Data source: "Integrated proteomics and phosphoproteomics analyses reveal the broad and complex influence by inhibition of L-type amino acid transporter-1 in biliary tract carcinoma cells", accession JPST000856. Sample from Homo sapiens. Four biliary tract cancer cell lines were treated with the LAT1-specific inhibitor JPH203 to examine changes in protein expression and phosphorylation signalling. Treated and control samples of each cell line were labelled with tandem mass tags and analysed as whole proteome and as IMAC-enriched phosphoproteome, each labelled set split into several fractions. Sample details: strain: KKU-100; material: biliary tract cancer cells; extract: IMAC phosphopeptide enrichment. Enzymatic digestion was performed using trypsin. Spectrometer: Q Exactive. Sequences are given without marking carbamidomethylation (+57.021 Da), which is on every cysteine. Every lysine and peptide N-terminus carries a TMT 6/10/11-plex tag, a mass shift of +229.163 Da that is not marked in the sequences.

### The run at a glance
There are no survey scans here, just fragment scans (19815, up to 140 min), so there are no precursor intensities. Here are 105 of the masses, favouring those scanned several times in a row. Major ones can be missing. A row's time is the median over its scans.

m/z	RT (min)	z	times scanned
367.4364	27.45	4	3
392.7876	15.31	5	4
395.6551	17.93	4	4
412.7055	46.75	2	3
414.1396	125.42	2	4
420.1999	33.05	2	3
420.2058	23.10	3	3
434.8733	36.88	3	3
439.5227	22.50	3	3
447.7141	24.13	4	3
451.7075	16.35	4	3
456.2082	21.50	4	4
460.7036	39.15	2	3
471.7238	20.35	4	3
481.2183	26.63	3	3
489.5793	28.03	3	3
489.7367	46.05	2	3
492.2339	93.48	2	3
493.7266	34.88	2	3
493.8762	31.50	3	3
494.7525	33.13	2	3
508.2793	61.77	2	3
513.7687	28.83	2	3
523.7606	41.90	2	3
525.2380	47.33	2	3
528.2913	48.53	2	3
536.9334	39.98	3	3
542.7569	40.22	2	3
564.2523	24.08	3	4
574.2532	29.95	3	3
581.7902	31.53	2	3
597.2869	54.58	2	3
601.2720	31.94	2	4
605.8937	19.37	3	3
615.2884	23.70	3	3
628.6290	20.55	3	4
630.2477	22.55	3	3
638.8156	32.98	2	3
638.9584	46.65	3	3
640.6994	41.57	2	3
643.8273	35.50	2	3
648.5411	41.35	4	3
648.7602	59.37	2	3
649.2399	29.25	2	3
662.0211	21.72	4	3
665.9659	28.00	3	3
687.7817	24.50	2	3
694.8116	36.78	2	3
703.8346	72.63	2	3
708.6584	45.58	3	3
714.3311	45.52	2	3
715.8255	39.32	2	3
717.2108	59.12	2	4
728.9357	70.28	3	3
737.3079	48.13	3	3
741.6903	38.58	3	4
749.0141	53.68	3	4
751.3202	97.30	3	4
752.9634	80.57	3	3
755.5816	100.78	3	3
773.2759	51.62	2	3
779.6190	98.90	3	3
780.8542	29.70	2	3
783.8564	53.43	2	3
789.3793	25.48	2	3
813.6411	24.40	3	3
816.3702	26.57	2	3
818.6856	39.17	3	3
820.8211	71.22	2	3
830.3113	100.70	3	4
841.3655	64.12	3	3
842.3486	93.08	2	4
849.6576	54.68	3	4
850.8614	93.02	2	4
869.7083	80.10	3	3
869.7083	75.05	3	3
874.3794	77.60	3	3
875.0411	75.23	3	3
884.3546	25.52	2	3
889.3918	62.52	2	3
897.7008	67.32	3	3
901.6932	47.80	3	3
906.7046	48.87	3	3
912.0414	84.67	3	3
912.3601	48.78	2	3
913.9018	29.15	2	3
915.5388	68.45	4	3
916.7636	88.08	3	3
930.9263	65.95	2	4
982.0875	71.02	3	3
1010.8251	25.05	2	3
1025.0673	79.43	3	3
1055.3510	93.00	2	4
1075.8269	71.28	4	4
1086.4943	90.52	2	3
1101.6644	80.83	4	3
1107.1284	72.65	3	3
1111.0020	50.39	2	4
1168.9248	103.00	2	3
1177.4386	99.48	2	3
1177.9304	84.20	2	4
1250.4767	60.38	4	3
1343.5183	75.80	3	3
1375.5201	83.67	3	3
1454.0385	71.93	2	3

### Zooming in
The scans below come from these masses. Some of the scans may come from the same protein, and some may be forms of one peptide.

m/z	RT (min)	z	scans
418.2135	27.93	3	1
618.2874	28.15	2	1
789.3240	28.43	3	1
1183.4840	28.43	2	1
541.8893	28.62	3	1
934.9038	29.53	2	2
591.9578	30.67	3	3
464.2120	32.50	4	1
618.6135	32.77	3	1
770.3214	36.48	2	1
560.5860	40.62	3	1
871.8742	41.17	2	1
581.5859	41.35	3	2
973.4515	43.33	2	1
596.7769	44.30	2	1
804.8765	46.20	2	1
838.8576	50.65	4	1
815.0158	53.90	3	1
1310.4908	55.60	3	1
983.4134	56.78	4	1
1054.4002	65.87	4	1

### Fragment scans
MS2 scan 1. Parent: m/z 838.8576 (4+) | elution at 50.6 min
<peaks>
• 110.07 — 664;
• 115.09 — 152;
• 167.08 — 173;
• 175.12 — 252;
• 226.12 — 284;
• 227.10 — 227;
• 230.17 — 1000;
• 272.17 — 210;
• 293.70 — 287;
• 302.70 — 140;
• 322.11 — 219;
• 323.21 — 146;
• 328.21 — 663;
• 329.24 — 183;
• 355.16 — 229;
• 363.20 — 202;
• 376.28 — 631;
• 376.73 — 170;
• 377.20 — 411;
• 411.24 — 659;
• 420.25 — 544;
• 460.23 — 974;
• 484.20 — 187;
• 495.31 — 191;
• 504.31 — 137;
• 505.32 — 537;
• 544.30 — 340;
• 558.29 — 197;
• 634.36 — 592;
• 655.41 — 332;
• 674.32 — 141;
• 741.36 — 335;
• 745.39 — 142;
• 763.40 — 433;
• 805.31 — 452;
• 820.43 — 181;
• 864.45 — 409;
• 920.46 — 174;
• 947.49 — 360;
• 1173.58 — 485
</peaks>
Peak identities: {"tag ion": 230.17, "b6-H3PO4^2": 460.23, "imm. H": 110.07, "b4-H3PO4^2": 328.21, "y1": 376.28, "y3": 634.36, "y2": 505.32, "y8-CH4SO": 1173.58, "y4": 763.40, "b4^2": 377.20, "y5": 864.45, "y6-CH4SO": 947.49, "b4-H3PO4": 655.41, "b3^2": 293.70, "internal PQ": 226.12, "internal PQE": 355.16, "internal PE": 227.10, "b8-H3PO4^2": 558.29, "internal PQEE": 484.20, "b1": 329.24, "b5-H3PO4^2": 376.73, "y4-H2O": 745.39}
Interpretation: VTRS[Phospho]PS[Phospho]PVPQEEHS[Phospho]DPEM[Oxidation]TEEEK 0.95
Protein: Arginine/serine-rich protein PNISR (PNISR, Q8TF01)

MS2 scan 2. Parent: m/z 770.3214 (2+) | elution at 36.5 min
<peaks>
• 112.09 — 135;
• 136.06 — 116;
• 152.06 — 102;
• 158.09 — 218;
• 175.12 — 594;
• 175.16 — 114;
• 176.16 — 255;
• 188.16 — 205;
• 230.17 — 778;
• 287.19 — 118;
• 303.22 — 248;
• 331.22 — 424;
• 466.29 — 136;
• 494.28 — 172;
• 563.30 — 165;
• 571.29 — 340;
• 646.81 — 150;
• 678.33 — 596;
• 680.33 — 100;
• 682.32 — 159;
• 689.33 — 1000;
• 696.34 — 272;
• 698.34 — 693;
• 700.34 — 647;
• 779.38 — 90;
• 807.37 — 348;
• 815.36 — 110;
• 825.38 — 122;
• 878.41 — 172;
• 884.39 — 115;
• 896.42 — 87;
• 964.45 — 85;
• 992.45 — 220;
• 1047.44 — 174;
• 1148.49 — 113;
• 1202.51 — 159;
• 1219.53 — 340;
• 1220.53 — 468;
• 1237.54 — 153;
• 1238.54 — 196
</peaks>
Peak identities: {"tag ion": 230.17, "y6-CH4SO": 700.34, "b4-H3PO4": 678.33, "y1": 175.12, "b1": 331.22, "b5-H3PO4": 807.37, "y5-CH4SO": 571.29, "a1": 303.22, "b7-H3PO4": 992.45, "y1-NH3": 158.09, "b2": 494.28, "b6-H3PO4": 878.41, "b3-H3PO4": 563.30, "a2": 466.29, "imm. R-NH3": 112.09, "y7-CH4SO": 815.36}
Interpretation: TYS[Phospho]DEANQM[Oxidation]R 0.99
Protein: Rab11 family-interacting protein 5 (RAB11FIP5, Q9BXF6)

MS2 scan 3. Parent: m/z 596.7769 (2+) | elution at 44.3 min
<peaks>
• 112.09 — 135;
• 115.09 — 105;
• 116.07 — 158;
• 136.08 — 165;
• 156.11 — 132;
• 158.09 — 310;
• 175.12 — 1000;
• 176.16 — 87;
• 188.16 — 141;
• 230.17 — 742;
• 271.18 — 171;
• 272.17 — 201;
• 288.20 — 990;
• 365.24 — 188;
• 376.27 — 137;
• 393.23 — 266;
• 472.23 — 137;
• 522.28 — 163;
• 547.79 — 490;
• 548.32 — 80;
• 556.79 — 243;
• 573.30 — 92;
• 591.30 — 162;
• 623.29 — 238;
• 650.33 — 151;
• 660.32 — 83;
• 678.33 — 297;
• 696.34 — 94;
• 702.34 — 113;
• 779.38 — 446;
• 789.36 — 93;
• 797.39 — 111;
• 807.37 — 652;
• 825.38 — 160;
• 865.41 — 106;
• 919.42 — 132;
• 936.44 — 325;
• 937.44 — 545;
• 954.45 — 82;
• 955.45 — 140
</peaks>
Peak identities: {"y1": 175.12, "y2": 288.20, "tag ion": 230.17, "b5-H3PO4": 807.37, "p-H3PO4^2": 547.79, "y1-NH3": 158.09, "b4-H3PO4": 678.33, "b1": 393.23, "a1": 365.24, "y2-NH3": 271.18, "imm. Y": 136.08, "b2": 522.28, "b3-H3PO4": 591.30, "imm. R-NH3": 112.09, "y6-H3PO4": 702.34, "y5-H3PO4": 573.30}
Interpretation: YES[Phospho]SEIR 0.65 / YESS[Phospho]EIR 0.30
Protein: Protein disulfide isomerase CRELD2 (CRELD2, Q6UXH1)

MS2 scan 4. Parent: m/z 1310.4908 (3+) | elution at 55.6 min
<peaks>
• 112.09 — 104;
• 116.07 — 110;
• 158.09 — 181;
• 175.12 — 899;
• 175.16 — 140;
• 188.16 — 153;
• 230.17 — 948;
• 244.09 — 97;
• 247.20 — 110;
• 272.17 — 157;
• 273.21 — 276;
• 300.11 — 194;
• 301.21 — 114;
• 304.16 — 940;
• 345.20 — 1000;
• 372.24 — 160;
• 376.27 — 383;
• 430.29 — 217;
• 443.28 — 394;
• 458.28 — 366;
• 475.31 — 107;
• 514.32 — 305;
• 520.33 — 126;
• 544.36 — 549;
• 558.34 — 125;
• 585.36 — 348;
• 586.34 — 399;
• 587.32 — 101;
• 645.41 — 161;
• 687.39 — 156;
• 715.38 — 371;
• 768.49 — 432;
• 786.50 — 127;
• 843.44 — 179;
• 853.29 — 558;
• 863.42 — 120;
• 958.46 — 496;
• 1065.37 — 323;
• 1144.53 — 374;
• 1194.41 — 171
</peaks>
Peak identities: {"b1": 345.20, "tag ion": 230.17, "y2": 304.16, "y1": 175.12, "y6": 853.29, "b6": 958.46, "b3": 586.34, "b8": 1144.53, "b4": 715.38, "b2": 458.28, "y8": 1065.37, "a2": 430.29, "y1-NH3": 158.09, "b5": 843.44, "y9": 1194.41, "a4": 687.39, "a3": 558.34, "imm. R-NH3": 112.09, "internal QD": 244.09}
Interpretation: DLQEQDADAGS[Phospho]ERGLS[Phospho]GEEEDDEPDCCNDER 0.90
Protein: Putative ATP-dependent RNA helicase DHX57 (DHX57, Q6P158)

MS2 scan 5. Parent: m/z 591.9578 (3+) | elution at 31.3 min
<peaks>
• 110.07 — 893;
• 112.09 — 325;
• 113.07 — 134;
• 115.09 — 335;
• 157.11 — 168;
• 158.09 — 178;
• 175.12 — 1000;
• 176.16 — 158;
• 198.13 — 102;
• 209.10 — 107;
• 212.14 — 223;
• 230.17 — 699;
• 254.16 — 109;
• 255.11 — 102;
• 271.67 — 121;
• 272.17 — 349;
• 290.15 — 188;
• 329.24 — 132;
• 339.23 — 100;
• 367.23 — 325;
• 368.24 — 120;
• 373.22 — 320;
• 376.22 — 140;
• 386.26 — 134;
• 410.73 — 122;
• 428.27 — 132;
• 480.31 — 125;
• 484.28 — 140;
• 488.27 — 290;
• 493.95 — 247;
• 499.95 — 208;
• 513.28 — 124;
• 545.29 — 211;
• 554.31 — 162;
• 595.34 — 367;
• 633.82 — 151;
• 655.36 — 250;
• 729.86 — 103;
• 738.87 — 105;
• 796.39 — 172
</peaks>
Peak identities: {"y1": 175.12, "imm. H": 110.07, "tag ion": 230.17, "b3": 595.34, "y2": 272.17, "imm. R-NH3": 112.09, "b1": 367.23, "y1-NH3": 158.09, "y1-H2O": 157.11, "b4^2": 376.22, "y3": 428.27, "b2": 480.31, "b5-H3PO4^2": 410.73, "y2-H2O": 254.16, "a1": 339.23}
Interpretation: HLDRS[Phospho]PESDRPR 0.85 / HLDRSPES[Phospho]DRPR 0.10
Protein: RNA-binding protein 15 (RBM15, Q96T37)

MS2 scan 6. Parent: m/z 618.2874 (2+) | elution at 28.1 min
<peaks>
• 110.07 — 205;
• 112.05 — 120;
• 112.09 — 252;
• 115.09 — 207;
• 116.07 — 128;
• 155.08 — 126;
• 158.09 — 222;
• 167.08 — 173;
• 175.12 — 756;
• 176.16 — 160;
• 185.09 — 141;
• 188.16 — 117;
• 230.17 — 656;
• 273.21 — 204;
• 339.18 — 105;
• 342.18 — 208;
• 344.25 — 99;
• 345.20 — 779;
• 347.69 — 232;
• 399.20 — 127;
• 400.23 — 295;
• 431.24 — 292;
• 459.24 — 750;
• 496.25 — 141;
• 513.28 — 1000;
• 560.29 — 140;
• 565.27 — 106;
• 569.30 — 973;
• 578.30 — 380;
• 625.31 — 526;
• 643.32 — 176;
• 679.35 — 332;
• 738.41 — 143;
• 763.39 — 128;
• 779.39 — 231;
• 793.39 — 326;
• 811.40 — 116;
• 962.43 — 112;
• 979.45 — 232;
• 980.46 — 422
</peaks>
Peak identities: {"y5": 513.28, "p-H3PO4^2": 569.30, "b1": 345.20, "y1": 175.12, "b2": 459.24, "tag ion": 230.17, "b4-H3PO4": 625.31, "y7-H3PO4": 679.35, "y8-H3PO4": 793.39, "a2": 431.24, "imm. R-NH3": 112.09, "b6-H3PO4": 779.39, "y1-NH3": 158.09, "y3-NH3": 342.18, "internal PS-H2O": 167.08, "internal PS": 185.09, "y5-NH3": 496.25, "y4-NH3": 399.20, "internal PG": 155.08}
Interpretation: DNPS[Phospho]PGPSR 0.99
Protein: Cell death regulator Aven (AVEN, Q9NQS1)

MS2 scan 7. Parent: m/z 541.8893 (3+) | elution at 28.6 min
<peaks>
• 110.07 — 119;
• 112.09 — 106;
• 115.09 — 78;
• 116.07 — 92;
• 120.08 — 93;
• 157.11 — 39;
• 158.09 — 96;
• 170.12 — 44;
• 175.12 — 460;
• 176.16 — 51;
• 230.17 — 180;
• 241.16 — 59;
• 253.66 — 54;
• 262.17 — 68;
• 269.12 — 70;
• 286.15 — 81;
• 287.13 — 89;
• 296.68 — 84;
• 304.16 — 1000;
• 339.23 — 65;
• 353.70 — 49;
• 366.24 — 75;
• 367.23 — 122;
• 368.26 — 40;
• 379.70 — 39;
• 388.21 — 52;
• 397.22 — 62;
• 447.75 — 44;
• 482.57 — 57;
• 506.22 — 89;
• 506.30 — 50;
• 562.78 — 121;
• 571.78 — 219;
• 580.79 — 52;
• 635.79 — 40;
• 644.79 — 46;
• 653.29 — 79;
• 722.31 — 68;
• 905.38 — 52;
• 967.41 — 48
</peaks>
Peak identities: {"y2": 304.16, "y1": 175.12, "tag ion": 230.17, "b1": 367.23, "imm. H": 110.07, "imm. R-NH3": 112.09, "y1-NH3": 158.09, "imm. F": 120.08, "y4": 506.22, "y2-NH3": 287.13, "b3-H3PO4^2": 296.68, "y2-H2O": 286.15, "y5": 653.29, "y6-H3PO4": 722.31, "b2^2": 262.17, "a1": 339.23, "b2-NH3^2": 253.66, "b2-NH3": 506.30, "b4-H3PO4^2": 353.70, "y1-H2O": 157.11}
Interpretation: HRS[Phospho]NS[Phospho]FSDER 0.95
Protein: Neuroblast differentiation-associated protein AHNAK (AHNAK, Q09666)

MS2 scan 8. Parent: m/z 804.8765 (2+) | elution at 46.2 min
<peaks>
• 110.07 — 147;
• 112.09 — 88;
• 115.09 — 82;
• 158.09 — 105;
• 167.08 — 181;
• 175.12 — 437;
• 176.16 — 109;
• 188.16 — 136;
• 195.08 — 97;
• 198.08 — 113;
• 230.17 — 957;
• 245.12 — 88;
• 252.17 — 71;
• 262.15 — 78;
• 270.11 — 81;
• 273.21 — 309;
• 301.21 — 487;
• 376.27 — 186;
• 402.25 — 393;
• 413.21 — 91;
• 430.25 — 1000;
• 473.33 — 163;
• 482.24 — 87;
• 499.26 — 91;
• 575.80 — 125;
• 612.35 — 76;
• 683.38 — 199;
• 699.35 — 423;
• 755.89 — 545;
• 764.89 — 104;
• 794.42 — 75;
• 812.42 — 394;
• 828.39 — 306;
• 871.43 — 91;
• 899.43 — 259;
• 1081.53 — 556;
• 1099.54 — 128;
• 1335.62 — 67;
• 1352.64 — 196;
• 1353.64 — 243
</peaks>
Peak identities: {"b2": 430.25, "tag ion": 230.17, "b9-H3PO4": 1081.53, "p-H3PO4^2": 755.89, "b1": 301.21, "y1": 175.12, "b5": 699.35, "y8-H3PO4": 812.42, "a2": 402.25, "a1": 273.21, "b6": 828.39, "b7": 899.43, "y7-H3PO4": 683.38, "y1-NH3": 158.09, "a7": 871.43, "y4-NH3": 413.21, "y5-H3PO4": 499.26, "y2-NH3": 245.12, "imm. R-NH3": 112.09, "internal PGD": 270.11, "y2": 262.15, "y6-H3PO4": 612.35}
Interpretation: AEPGDEALS[Phospho]PASR 0.99
Protein: 3'-5' exoribonuclease HELZ2 (HELZ2, Q9BYK8)

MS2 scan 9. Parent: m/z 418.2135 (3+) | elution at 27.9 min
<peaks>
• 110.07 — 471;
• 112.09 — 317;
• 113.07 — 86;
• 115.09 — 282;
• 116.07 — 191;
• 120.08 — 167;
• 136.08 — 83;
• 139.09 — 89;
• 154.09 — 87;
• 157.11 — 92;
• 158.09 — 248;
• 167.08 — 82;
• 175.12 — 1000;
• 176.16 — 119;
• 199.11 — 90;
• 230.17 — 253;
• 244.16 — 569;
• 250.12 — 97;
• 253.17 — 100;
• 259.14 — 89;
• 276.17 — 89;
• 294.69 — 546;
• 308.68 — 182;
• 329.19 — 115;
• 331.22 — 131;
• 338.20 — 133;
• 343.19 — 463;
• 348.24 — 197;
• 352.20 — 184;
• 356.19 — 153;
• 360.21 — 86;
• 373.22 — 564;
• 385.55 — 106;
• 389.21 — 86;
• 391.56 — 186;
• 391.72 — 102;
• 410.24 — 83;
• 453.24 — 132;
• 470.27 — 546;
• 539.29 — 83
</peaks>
Peak identities: {"y1": 175.12, "b2^2": 244.16, "y3": 373.22, "y4": 470.27, "b4-H3PO4^2": 343.19, "imm. R-NH3": 112.09, "tag ion": 230.17, "y1-NH3": 158.09, "b3^2": 308.68, "y3-NH3": 356.19, "y4-NH3": 453.24, "b1": 331.22, "p-H3PO4^3": 385.55, "b5-H3PO4^2": 391.72, "y1-H2O": 157.11, "internal PT": 199.11, "y2": 276.17, "y2-NH3": 259.14, "y5-H3PO4": 539.29}
Interpretation: TRES[Phospho]PPTR 0.99
Protein: Pericentrin (PCNT, O95613)

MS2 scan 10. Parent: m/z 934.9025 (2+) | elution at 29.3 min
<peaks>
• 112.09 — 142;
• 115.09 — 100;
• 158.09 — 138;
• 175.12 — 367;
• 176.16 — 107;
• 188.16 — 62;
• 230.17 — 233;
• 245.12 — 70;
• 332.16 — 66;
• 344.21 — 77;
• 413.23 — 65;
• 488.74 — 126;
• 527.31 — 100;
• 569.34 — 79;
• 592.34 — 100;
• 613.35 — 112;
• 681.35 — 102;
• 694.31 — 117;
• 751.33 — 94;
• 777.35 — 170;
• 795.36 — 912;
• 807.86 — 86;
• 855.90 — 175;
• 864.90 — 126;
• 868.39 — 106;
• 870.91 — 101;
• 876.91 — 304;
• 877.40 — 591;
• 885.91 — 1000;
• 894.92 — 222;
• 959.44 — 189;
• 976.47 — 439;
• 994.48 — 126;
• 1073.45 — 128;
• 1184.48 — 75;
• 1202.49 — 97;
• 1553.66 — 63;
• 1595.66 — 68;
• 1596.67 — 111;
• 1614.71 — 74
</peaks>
Peak identities: {"p-H3PO4^2": 885.91, "y9": 795.36, "b7-H3PO4": 976.47, "y1": 175.12, "tag ion": 230.17, "y9-H2O": 777.35, "imm. R-NH3": 112.09, "y1-NH3": 158.09, "y11": 1073.45, "y8": 694.31, "y12": 1202.49, "b4-H3PO4": 569.34, "b2": 344.21, "y12-H2O": 1184.48, "y2-NH3": 245.12, "y3-NH3": 332.16, "b3-H3PO4": 413.23}
Interpretation: GGS[Phospho]REYDTGGGSSSSR 0.90
Protein: RNA-binding protein 15 (RBM15, Q96T37)

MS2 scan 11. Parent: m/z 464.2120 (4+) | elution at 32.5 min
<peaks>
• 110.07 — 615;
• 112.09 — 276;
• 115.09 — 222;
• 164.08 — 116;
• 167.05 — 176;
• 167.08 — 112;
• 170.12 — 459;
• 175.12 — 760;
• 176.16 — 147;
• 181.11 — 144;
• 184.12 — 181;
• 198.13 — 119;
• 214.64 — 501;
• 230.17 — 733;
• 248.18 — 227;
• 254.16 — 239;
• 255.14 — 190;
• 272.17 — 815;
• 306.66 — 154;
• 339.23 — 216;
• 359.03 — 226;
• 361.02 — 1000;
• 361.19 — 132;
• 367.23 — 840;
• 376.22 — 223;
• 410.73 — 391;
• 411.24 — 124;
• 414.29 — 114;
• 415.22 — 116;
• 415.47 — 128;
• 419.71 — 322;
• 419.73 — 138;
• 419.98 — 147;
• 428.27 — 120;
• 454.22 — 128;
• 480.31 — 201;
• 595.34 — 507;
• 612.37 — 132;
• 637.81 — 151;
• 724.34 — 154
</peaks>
Against scan 5, this peptide measures about 79.97 Da heavier. Shared peaks include that scan's b1, b2, b3, b4^2, y1, y2 and y3.
Peak identities: {"b1": 367.23, "y2": 272.17, "y1": 175.12, "tag ion": 230.17, "imm. H": 110.07, "b3": 595.34, "y3^2": 214.64, "b5-H3PO4^2": 410.73, "y7-H3PO4^2": 419.71, "imm. R-NH3": 112.09, "y2-H2O": 254.16, "b4^2": 376.22, "a1": 339.23, "b2": 480.31, "y2-NH3": 255.14, "b1^2": 184.12, "y5-H3PO4^2": 306.66, "y3-NH3": 411.24, "y3": 428.27}
Interpretation: HLDRS[Phospho]PES[Phospho]DRPR 0.99
Protein: RNA-binding protein 15 (RBM15, Q96T37)

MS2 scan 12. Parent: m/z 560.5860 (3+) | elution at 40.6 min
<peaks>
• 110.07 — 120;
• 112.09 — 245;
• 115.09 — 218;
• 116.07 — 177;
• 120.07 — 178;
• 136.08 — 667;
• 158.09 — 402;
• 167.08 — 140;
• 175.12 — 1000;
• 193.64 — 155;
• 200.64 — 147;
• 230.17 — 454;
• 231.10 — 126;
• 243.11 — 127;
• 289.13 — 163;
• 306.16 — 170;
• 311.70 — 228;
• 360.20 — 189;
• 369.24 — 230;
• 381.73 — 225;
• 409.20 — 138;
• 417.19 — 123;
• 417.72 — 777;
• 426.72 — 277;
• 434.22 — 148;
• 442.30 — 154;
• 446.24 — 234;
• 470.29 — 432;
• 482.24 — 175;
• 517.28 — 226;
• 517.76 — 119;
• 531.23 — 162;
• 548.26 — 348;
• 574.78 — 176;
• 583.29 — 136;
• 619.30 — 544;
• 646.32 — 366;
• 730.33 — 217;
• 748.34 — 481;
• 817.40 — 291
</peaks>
Peak identities: {"y1": 175.12, "b5-H3PO4^2": 417.72, "imm. Y": 136.08, "y5": 619.30, "y6": 748.34, "b2-NH3": 470.29, "y1-NH3": 158.09, "y4": 548.26, "imm. R-NH3": 112.09, "y6-H2O": 730.33, "b4-H3PO4^2": 360.20, "b8-H3PO4^2": 574.78, "b6-H3PO4^2": 482.24, "y2": 306.16, "y2-NH3": 289.13, "b6^2": 531.23, "b1^2": 193.64, "y3": 434.22, "internal NQ": 243.11, "y3-NH3": 417.19, "b7-H3PO4^2": 517.76}
Interpretation: RTYS[Phospho]DEANQMR 0.95
Protein: Rab11 family-interacting protein 5 (RAB11FIP5, Q9BXF6)

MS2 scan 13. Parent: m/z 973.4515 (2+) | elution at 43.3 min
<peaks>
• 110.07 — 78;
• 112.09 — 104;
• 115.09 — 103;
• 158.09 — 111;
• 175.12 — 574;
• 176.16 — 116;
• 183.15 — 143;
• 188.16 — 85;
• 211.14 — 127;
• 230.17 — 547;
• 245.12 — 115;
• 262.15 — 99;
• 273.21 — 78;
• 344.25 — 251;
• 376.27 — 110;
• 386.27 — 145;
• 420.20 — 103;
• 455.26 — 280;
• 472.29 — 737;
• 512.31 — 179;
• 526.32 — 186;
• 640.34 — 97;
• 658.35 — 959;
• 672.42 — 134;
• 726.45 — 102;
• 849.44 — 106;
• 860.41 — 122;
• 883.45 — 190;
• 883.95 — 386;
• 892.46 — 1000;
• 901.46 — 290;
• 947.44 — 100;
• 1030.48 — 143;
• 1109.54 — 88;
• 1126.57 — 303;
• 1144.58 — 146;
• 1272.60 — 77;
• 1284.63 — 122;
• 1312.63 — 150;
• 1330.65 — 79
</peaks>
Peak identities: {"y6": 658.35, "y4": 472.29, "y1": 175.12, "tag ion": 230.17, "y4-NH3": 455.26, "b3-H3PO4": 512.31, "b1": 386.27, "y10-CH4SO": 1030.48, "internal PL-CO": 183.15, "internal PL": 211.14, "y8": 860.41, "y2-NH3": 245.12, "y1-NH3": 158.09, "imm. R-NH3": 112.09, "y9": 947.44, "y2": 262.15, "y6-H2O": 640.34, "y12-CH4SO": 1272.60}
Interpretation: RGS[Phospho]LEM[Oxidation]SSDGEPLSR 0.95 / RGSLEM[Oxidation]S[Phospho]SDGEPLSR 0.05
Protein: Zinc finger protein AEBP2 (AEBP2, Q6ZN18)

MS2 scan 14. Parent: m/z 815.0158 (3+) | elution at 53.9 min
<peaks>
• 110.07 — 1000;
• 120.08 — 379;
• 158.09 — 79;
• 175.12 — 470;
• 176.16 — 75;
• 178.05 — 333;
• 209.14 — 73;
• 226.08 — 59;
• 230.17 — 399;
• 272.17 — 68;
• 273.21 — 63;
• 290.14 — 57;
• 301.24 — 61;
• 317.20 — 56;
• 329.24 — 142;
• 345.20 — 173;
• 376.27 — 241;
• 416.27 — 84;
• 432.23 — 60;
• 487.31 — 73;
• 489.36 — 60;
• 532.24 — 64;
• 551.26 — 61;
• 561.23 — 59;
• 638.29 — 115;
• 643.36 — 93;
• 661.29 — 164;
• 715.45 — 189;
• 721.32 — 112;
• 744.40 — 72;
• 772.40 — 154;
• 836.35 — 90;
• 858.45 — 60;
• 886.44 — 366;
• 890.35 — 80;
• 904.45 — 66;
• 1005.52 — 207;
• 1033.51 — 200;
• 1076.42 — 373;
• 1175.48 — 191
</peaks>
Peak identities: {"imm. H": 110.07, "y1": 175.12, "tag ion": 230.17, "imm. F": 120.08, "y9": 1076.42, "b7-H3PO4": 886.44, "b8-H3PO4": 1033.51, "y10": 1175.48, "y5": 661.29, "b6-H3PO4": 772.40, "b1": 329.24, "b5-H3PO4": 643.36, "b2": 416.27, "y7": 890.35, "y1-NH3": 158.09, "b3": 487.31, "y4": 532.24, "a1": 301.24, "y2": 290.14}
Interpretation: VSASS[Phospho]ENFHVGENDENQDR 0.55 / VSAS[Phospho]SENFHVGENDENQDR 0.45
Protein: Sodium- and chloride-dependent neutral and basic amino acid transporter B(0+) (SLC6A14, Q9UN76)

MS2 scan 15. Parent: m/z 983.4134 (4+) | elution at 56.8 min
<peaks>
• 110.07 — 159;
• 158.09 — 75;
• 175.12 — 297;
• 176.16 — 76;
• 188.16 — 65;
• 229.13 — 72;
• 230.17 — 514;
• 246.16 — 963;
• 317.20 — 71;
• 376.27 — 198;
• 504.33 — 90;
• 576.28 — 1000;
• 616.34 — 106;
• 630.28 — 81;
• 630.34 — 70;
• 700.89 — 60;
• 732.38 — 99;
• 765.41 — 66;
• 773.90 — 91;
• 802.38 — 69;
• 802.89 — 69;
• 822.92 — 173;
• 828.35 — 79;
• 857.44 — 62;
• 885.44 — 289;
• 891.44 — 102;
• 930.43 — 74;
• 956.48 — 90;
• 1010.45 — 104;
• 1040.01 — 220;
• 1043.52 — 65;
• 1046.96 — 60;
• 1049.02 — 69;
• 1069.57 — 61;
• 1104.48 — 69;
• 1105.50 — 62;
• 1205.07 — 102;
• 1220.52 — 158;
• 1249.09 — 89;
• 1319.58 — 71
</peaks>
Peak identities: {"tag ion": 230.17, "y1": 175.12, "imm. H": 110.07, "y10": 1220.52, "b6^2": 616.34, "y6": 732.38, "y1-NH3": 158.09, "y11": 1319.58, "b3": 630.34, "b9^2": 802.89, "b14^2": 1104.48, "y9": 1105.50, "b13^2": 1046.96}
Interpretation: REDKEDEEDEEDDDVS[Phospho]HVDEEDCLGVQR via the M+1 peak 0.90
Protein: Peroxisomal membrane protein PEX14 (PEX14, O75381)

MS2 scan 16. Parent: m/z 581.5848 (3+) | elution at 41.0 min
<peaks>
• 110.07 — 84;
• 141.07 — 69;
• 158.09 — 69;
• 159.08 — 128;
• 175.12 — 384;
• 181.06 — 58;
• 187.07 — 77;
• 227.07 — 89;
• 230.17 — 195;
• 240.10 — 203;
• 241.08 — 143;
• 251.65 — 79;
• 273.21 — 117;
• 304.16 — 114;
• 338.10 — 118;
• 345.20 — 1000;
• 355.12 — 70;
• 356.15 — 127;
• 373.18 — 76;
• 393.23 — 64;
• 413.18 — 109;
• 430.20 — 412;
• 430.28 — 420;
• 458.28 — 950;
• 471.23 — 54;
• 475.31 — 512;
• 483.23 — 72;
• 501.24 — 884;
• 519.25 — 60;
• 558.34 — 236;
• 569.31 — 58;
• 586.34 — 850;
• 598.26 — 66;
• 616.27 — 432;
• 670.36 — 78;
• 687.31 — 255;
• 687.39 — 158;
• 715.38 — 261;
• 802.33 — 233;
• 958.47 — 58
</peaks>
Against scan 4, the neutral mass is about 2186.72 Da lighter. Recurring here: scan 4's b1, b2, b3, b4, b6, y1 and y2.
Peak identities: {"b1": 345.20, "b2": 458.28, "y5-H3PO4": 501.24, "b3": 586.34, "y6-H3PO4": 616.27, "a2": 430.28, "y4-H3PO4": 430.20, "y1": 175.12, "b4": 715.38, "y7-H3PO4": 687.31, "a3": 558.34, "y8-H3PO4": 802.33, "tag ion": 230.17, "a4": 687.39, "internal DA-CO": 159.08, "y2": 304.16, "internal DA": 187.07, "y3-H3PO4": 373.18, "y1-NH3": 158.09, "b3-NH3": 569.31, "b6": 958.47}
Interpretation: DLQEQDADAGS[Phospho]ER 0.99
Protein: Putative ATP-dependent RNA helicase DHX57 (DHX57, Q6P158)

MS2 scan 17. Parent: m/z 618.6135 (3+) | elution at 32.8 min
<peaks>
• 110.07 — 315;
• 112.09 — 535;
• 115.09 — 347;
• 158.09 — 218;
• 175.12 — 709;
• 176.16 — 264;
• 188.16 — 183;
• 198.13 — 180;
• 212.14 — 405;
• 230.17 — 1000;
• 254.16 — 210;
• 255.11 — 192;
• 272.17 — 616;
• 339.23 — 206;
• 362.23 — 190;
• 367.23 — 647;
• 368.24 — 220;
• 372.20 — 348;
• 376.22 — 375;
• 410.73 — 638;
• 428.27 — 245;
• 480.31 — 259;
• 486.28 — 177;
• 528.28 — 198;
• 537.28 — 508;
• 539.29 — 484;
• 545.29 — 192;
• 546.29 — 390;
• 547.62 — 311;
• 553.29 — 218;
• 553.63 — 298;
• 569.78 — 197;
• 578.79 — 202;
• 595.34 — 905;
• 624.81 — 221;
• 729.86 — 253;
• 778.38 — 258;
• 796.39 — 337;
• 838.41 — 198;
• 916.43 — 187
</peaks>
The same neutral mass as scan 11, at another charge and at about the same time. The peaks in common include that scan's b1, b2, b3, b4^2, y1, y2 and y3.
Peak identities: {"tag ion": 230.17, "b3": 595.34, "y1": 175.12, "b1": 367.23, "b5-H3PO4^2": 410.73, "y2": 272.17, "imm. R-NH3": 112.09, "b4^2": 376.22, "imm. H": 110.07, "b2": 480.31, "y3": 428.27, "y1-NH3": 158.09, "y2-H2O": 254.16, "a1": 339.23, "y7-H3PO4": 838.41}
Interpretation: HLDRS[Phospho]PES[Phospho]DRPR 0.99
Protein: RNA-binding protein 15 (RBM15, Q96T37)

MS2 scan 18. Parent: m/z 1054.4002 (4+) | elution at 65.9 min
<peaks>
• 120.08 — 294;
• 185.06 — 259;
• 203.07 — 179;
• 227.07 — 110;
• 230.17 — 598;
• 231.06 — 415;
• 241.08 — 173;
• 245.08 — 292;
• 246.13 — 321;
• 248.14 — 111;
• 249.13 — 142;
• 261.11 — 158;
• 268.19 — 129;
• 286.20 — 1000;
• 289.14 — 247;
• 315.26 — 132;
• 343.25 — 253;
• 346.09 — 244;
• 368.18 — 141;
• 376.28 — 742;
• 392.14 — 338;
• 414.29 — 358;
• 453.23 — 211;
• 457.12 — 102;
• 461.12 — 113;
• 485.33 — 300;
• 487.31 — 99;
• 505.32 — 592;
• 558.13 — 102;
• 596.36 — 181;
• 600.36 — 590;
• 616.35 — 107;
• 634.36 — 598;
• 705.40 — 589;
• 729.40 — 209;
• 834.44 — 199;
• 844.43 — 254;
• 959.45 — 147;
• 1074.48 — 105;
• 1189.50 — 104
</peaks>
Peak identities: no assignments
Interpretation: none found

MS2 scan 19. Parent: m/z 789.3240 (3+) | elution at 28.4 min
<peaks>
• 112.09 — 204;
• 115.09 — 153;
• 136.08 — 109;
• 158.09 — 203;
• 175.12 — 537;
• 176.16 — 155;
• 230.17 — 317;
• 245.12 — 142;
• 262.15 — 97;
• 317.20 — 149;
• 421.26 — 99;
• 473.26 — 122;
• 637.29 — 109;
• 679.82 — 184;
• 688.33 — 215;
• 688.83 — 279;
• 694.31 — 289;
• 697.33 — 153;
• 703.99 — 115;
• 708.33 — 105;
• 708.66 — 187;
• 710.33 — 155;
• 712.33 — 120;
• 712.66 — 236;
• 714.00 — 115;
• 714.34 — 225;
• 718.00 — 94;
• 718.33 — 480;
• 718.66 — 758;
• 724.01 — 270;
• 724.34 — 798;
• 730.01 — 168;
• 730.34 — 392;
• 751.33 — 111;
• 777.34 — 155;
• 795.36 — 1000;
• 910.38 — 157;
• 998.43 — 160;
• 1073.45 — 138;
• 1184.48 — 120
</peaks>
Peak identities: {"y9": 795.36, "y1": 175.12, "tag ion": 230.17, "y8": 694.31, "imm. R-NH3": 112.09, "y1-NH3": 158.09, "y10": 910.38, "y9-H2O": 777.34, "b1": 317.20, "y2-NH3": 245.12, "y11": 1073.45, "b3-H3PO4": 473.26, "y12-H2O": 1184.48, "imm. Y": 136.08, "y7": 637.29, "y2": 262.15}
Interpretation: SSS[Phospho]RGGS[Phospho]REYDTGGGSSSSR 0.45 / SS[Phospho]SRGGS[Phospho]REYDTGGGSSSSR 0.20 / SS[Phospho]S[Phospho]RGGSREYDTGGGSSSSR 0.10
Protein: RNA-binding protein 15 (RBM15, Q96T37), if the peptide is right

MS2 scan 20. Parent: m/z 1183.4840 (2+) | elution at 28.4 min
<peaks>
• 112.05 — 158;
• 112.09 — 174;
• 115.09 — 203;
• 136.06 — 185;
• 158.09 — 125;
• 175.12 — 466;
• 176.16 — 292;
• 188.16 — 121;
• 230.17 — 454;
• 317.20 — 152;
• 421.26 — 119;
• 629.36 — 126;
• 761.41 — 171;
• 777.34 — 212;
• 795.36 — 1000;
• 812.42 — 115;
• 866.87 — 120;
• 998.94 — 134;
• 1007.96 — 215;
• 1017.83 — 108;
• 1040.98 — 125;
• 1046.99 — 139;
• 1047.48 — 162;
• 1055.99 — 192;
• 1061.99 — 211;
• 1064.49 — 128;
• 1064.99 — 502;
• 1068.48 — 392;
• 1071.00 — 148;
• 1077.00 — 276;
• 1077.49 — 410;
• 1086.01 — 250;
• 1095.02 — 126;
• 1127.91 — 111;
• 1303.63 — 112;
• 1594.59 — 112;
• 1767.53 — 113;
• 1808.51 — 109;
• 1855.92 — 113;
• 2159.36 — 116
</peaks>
Peak identities: no assignments
Interpretation: none found

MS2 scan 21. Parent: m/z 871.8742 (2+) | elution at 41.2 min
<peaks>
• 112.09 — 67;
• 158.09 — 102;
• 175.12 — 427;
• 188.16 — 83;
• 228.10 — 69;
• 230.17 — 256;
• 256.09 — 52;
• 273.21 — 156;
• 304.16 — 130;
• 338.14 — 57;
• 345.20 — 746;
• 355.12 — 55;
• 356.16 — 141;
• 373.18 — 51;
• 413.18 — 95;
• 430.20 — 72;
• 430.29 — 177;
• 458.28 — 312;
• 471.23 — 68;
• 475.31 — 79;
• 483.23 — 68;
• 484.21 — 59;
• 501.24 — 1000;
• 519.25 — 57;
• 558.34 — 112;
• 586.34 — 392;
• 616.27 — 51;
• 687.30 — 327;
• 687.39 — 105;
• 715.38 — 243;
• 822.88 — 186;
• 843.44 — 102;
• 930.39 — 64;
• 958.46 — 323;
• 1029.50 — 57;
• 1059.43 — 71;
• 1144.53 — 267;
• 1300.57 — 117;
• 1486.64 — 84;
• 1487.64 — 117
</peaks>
The same neutral mass as scan 16, at another charge and at about the same time. The peaks in common include that scan's b1, b2, b3, b4, b6, y1 and y2.
Peak identities: {"y5-H3PO4": 501.24, "b1": 345.20, "y1": 175.12, "b3": 586.34, "y7-H3PO4": 687.30, "b6": 958.46, "b2": 458.28, "b8": 1144.53, "tag ion": 230.17, "b4": 715.38, "p-H3PO4^2": 822.88, "a2": 430.29, "y2": 304.16, "y12-H3PO4": 1300.57, "a3": 558.34, "a4": 687.39, "y1-NH3": 158.09, "b5": 843.44, "y4-H3PO4": 430.20, "y10-H3PO4": 1059.43, "imm. R-NH3": 112.09, "y9-H3PO4": 930.39, "b7": 1029.50, "y3-H3PO4": 373.18, "y6-H3PO4": 616.27}
Interpretation: DLQEQDADAGS[Phospho]ER 0.99
Protein: Putative ATP-dependent RNA helicase DHX57 (DHX57, Q6P158)

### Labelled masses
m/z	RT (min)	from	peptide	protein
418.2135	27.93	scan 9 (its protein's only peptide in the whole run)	TRES[Phospho]PPTR	PCNT (rests on one peptide)
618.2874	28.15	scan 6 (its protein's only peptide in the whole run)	DNPS[Phospho]PGPSR	AVEN (rests on one peptide)
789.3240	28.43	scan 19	SSS[Phospho]RGGS[Phospho]REYDTGGGSSSSR (only a guess)	RBM15, if the peptide is right
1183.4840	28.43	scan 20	unassigned	-
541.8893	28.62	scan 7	HRS[Phospho]NS[Phospho]FSDER	AHNAK
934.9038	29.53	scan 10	GGS[Phospho]REYDTGGGSSSSR	RBM15
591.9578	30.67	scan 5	HLDRS[Phospho]PESDRPR (site uncertain)	RBM15
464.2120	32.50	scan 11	HLDRS[Phospho]PES[Phospho]DRPR	RBM15
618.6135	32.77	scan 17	HLDRS[Phospho]PES[Phospho]DRPR	RBM15
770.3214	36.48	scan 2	TYS[Phospho]DEANQM[Oxidation]R	RAB11FIP5
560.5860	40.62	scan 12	RTYS[Phospho]DEANQMR	RAB11FIP5
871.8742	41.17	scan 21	DLQEQDADAGS[Phospho]ER	DHX57
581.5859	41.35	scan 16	DLQEQDADAGS[Phospho]ER	DHX57
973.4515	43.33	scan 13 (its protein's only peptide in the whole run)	RGS[Phospho]LEM[Oxidation]SSDGEPLSR (site uncertain)	AEBP2 (rests on one peptide)
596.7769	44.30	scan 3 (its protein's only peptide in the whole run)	YES[Phospho]SEIR (site uncertain)	CRELD2 (rests on one peptide)
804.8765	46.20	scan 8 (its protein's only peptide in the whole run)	AEPGDEALS[Phospho]PASR	HELZ2 (rests on one peptide)
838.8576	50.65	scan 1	VTRS[Phospho]PS[Phospho]PVPQEEHS[Phospho]DPEM[Oxidation]TEEEK	PNISR
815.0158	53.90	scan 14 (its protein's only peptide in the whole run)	VSASS[Phospho]ENFHVGENDENQDR (site uncertain)	SLC6A14 (rests on one peptide)
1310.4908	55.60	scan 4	DLQEQDADAGS[Phospho]ERGLS[Phospho]GEEEDDEPDCCNDER	DHX57
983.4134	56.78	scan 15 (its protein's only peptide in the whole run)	REDKEDEEDEEDDDVS[Phospho]HVDEEDCLGVQR via the M+1 peak	PEX14 (rests on one peptide)
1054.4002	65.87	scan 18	unassigned	-

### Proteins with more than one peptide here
- Scans 2 and 12: 2 peptides of Rab11 family-interacting protein 5 (RAB11FIP5, Q9BXF6). These scans cover residues 304-314 of its 653 residues.
- Scans 4, 16 and 21: 2 peptides of Putative ATP-dependent RNA helicase DHX57 (DHX57, Q6P158). These scans cover residues 117-147 of its 1386 residues.
- Scans 5, 10, 11 and 17: 2 peptides of RNA-binding protein 15 (RBM15, Q96T37). These scans cover residues 107-122 and 652-663 of its 977 residues. Scan 19 may belong here too.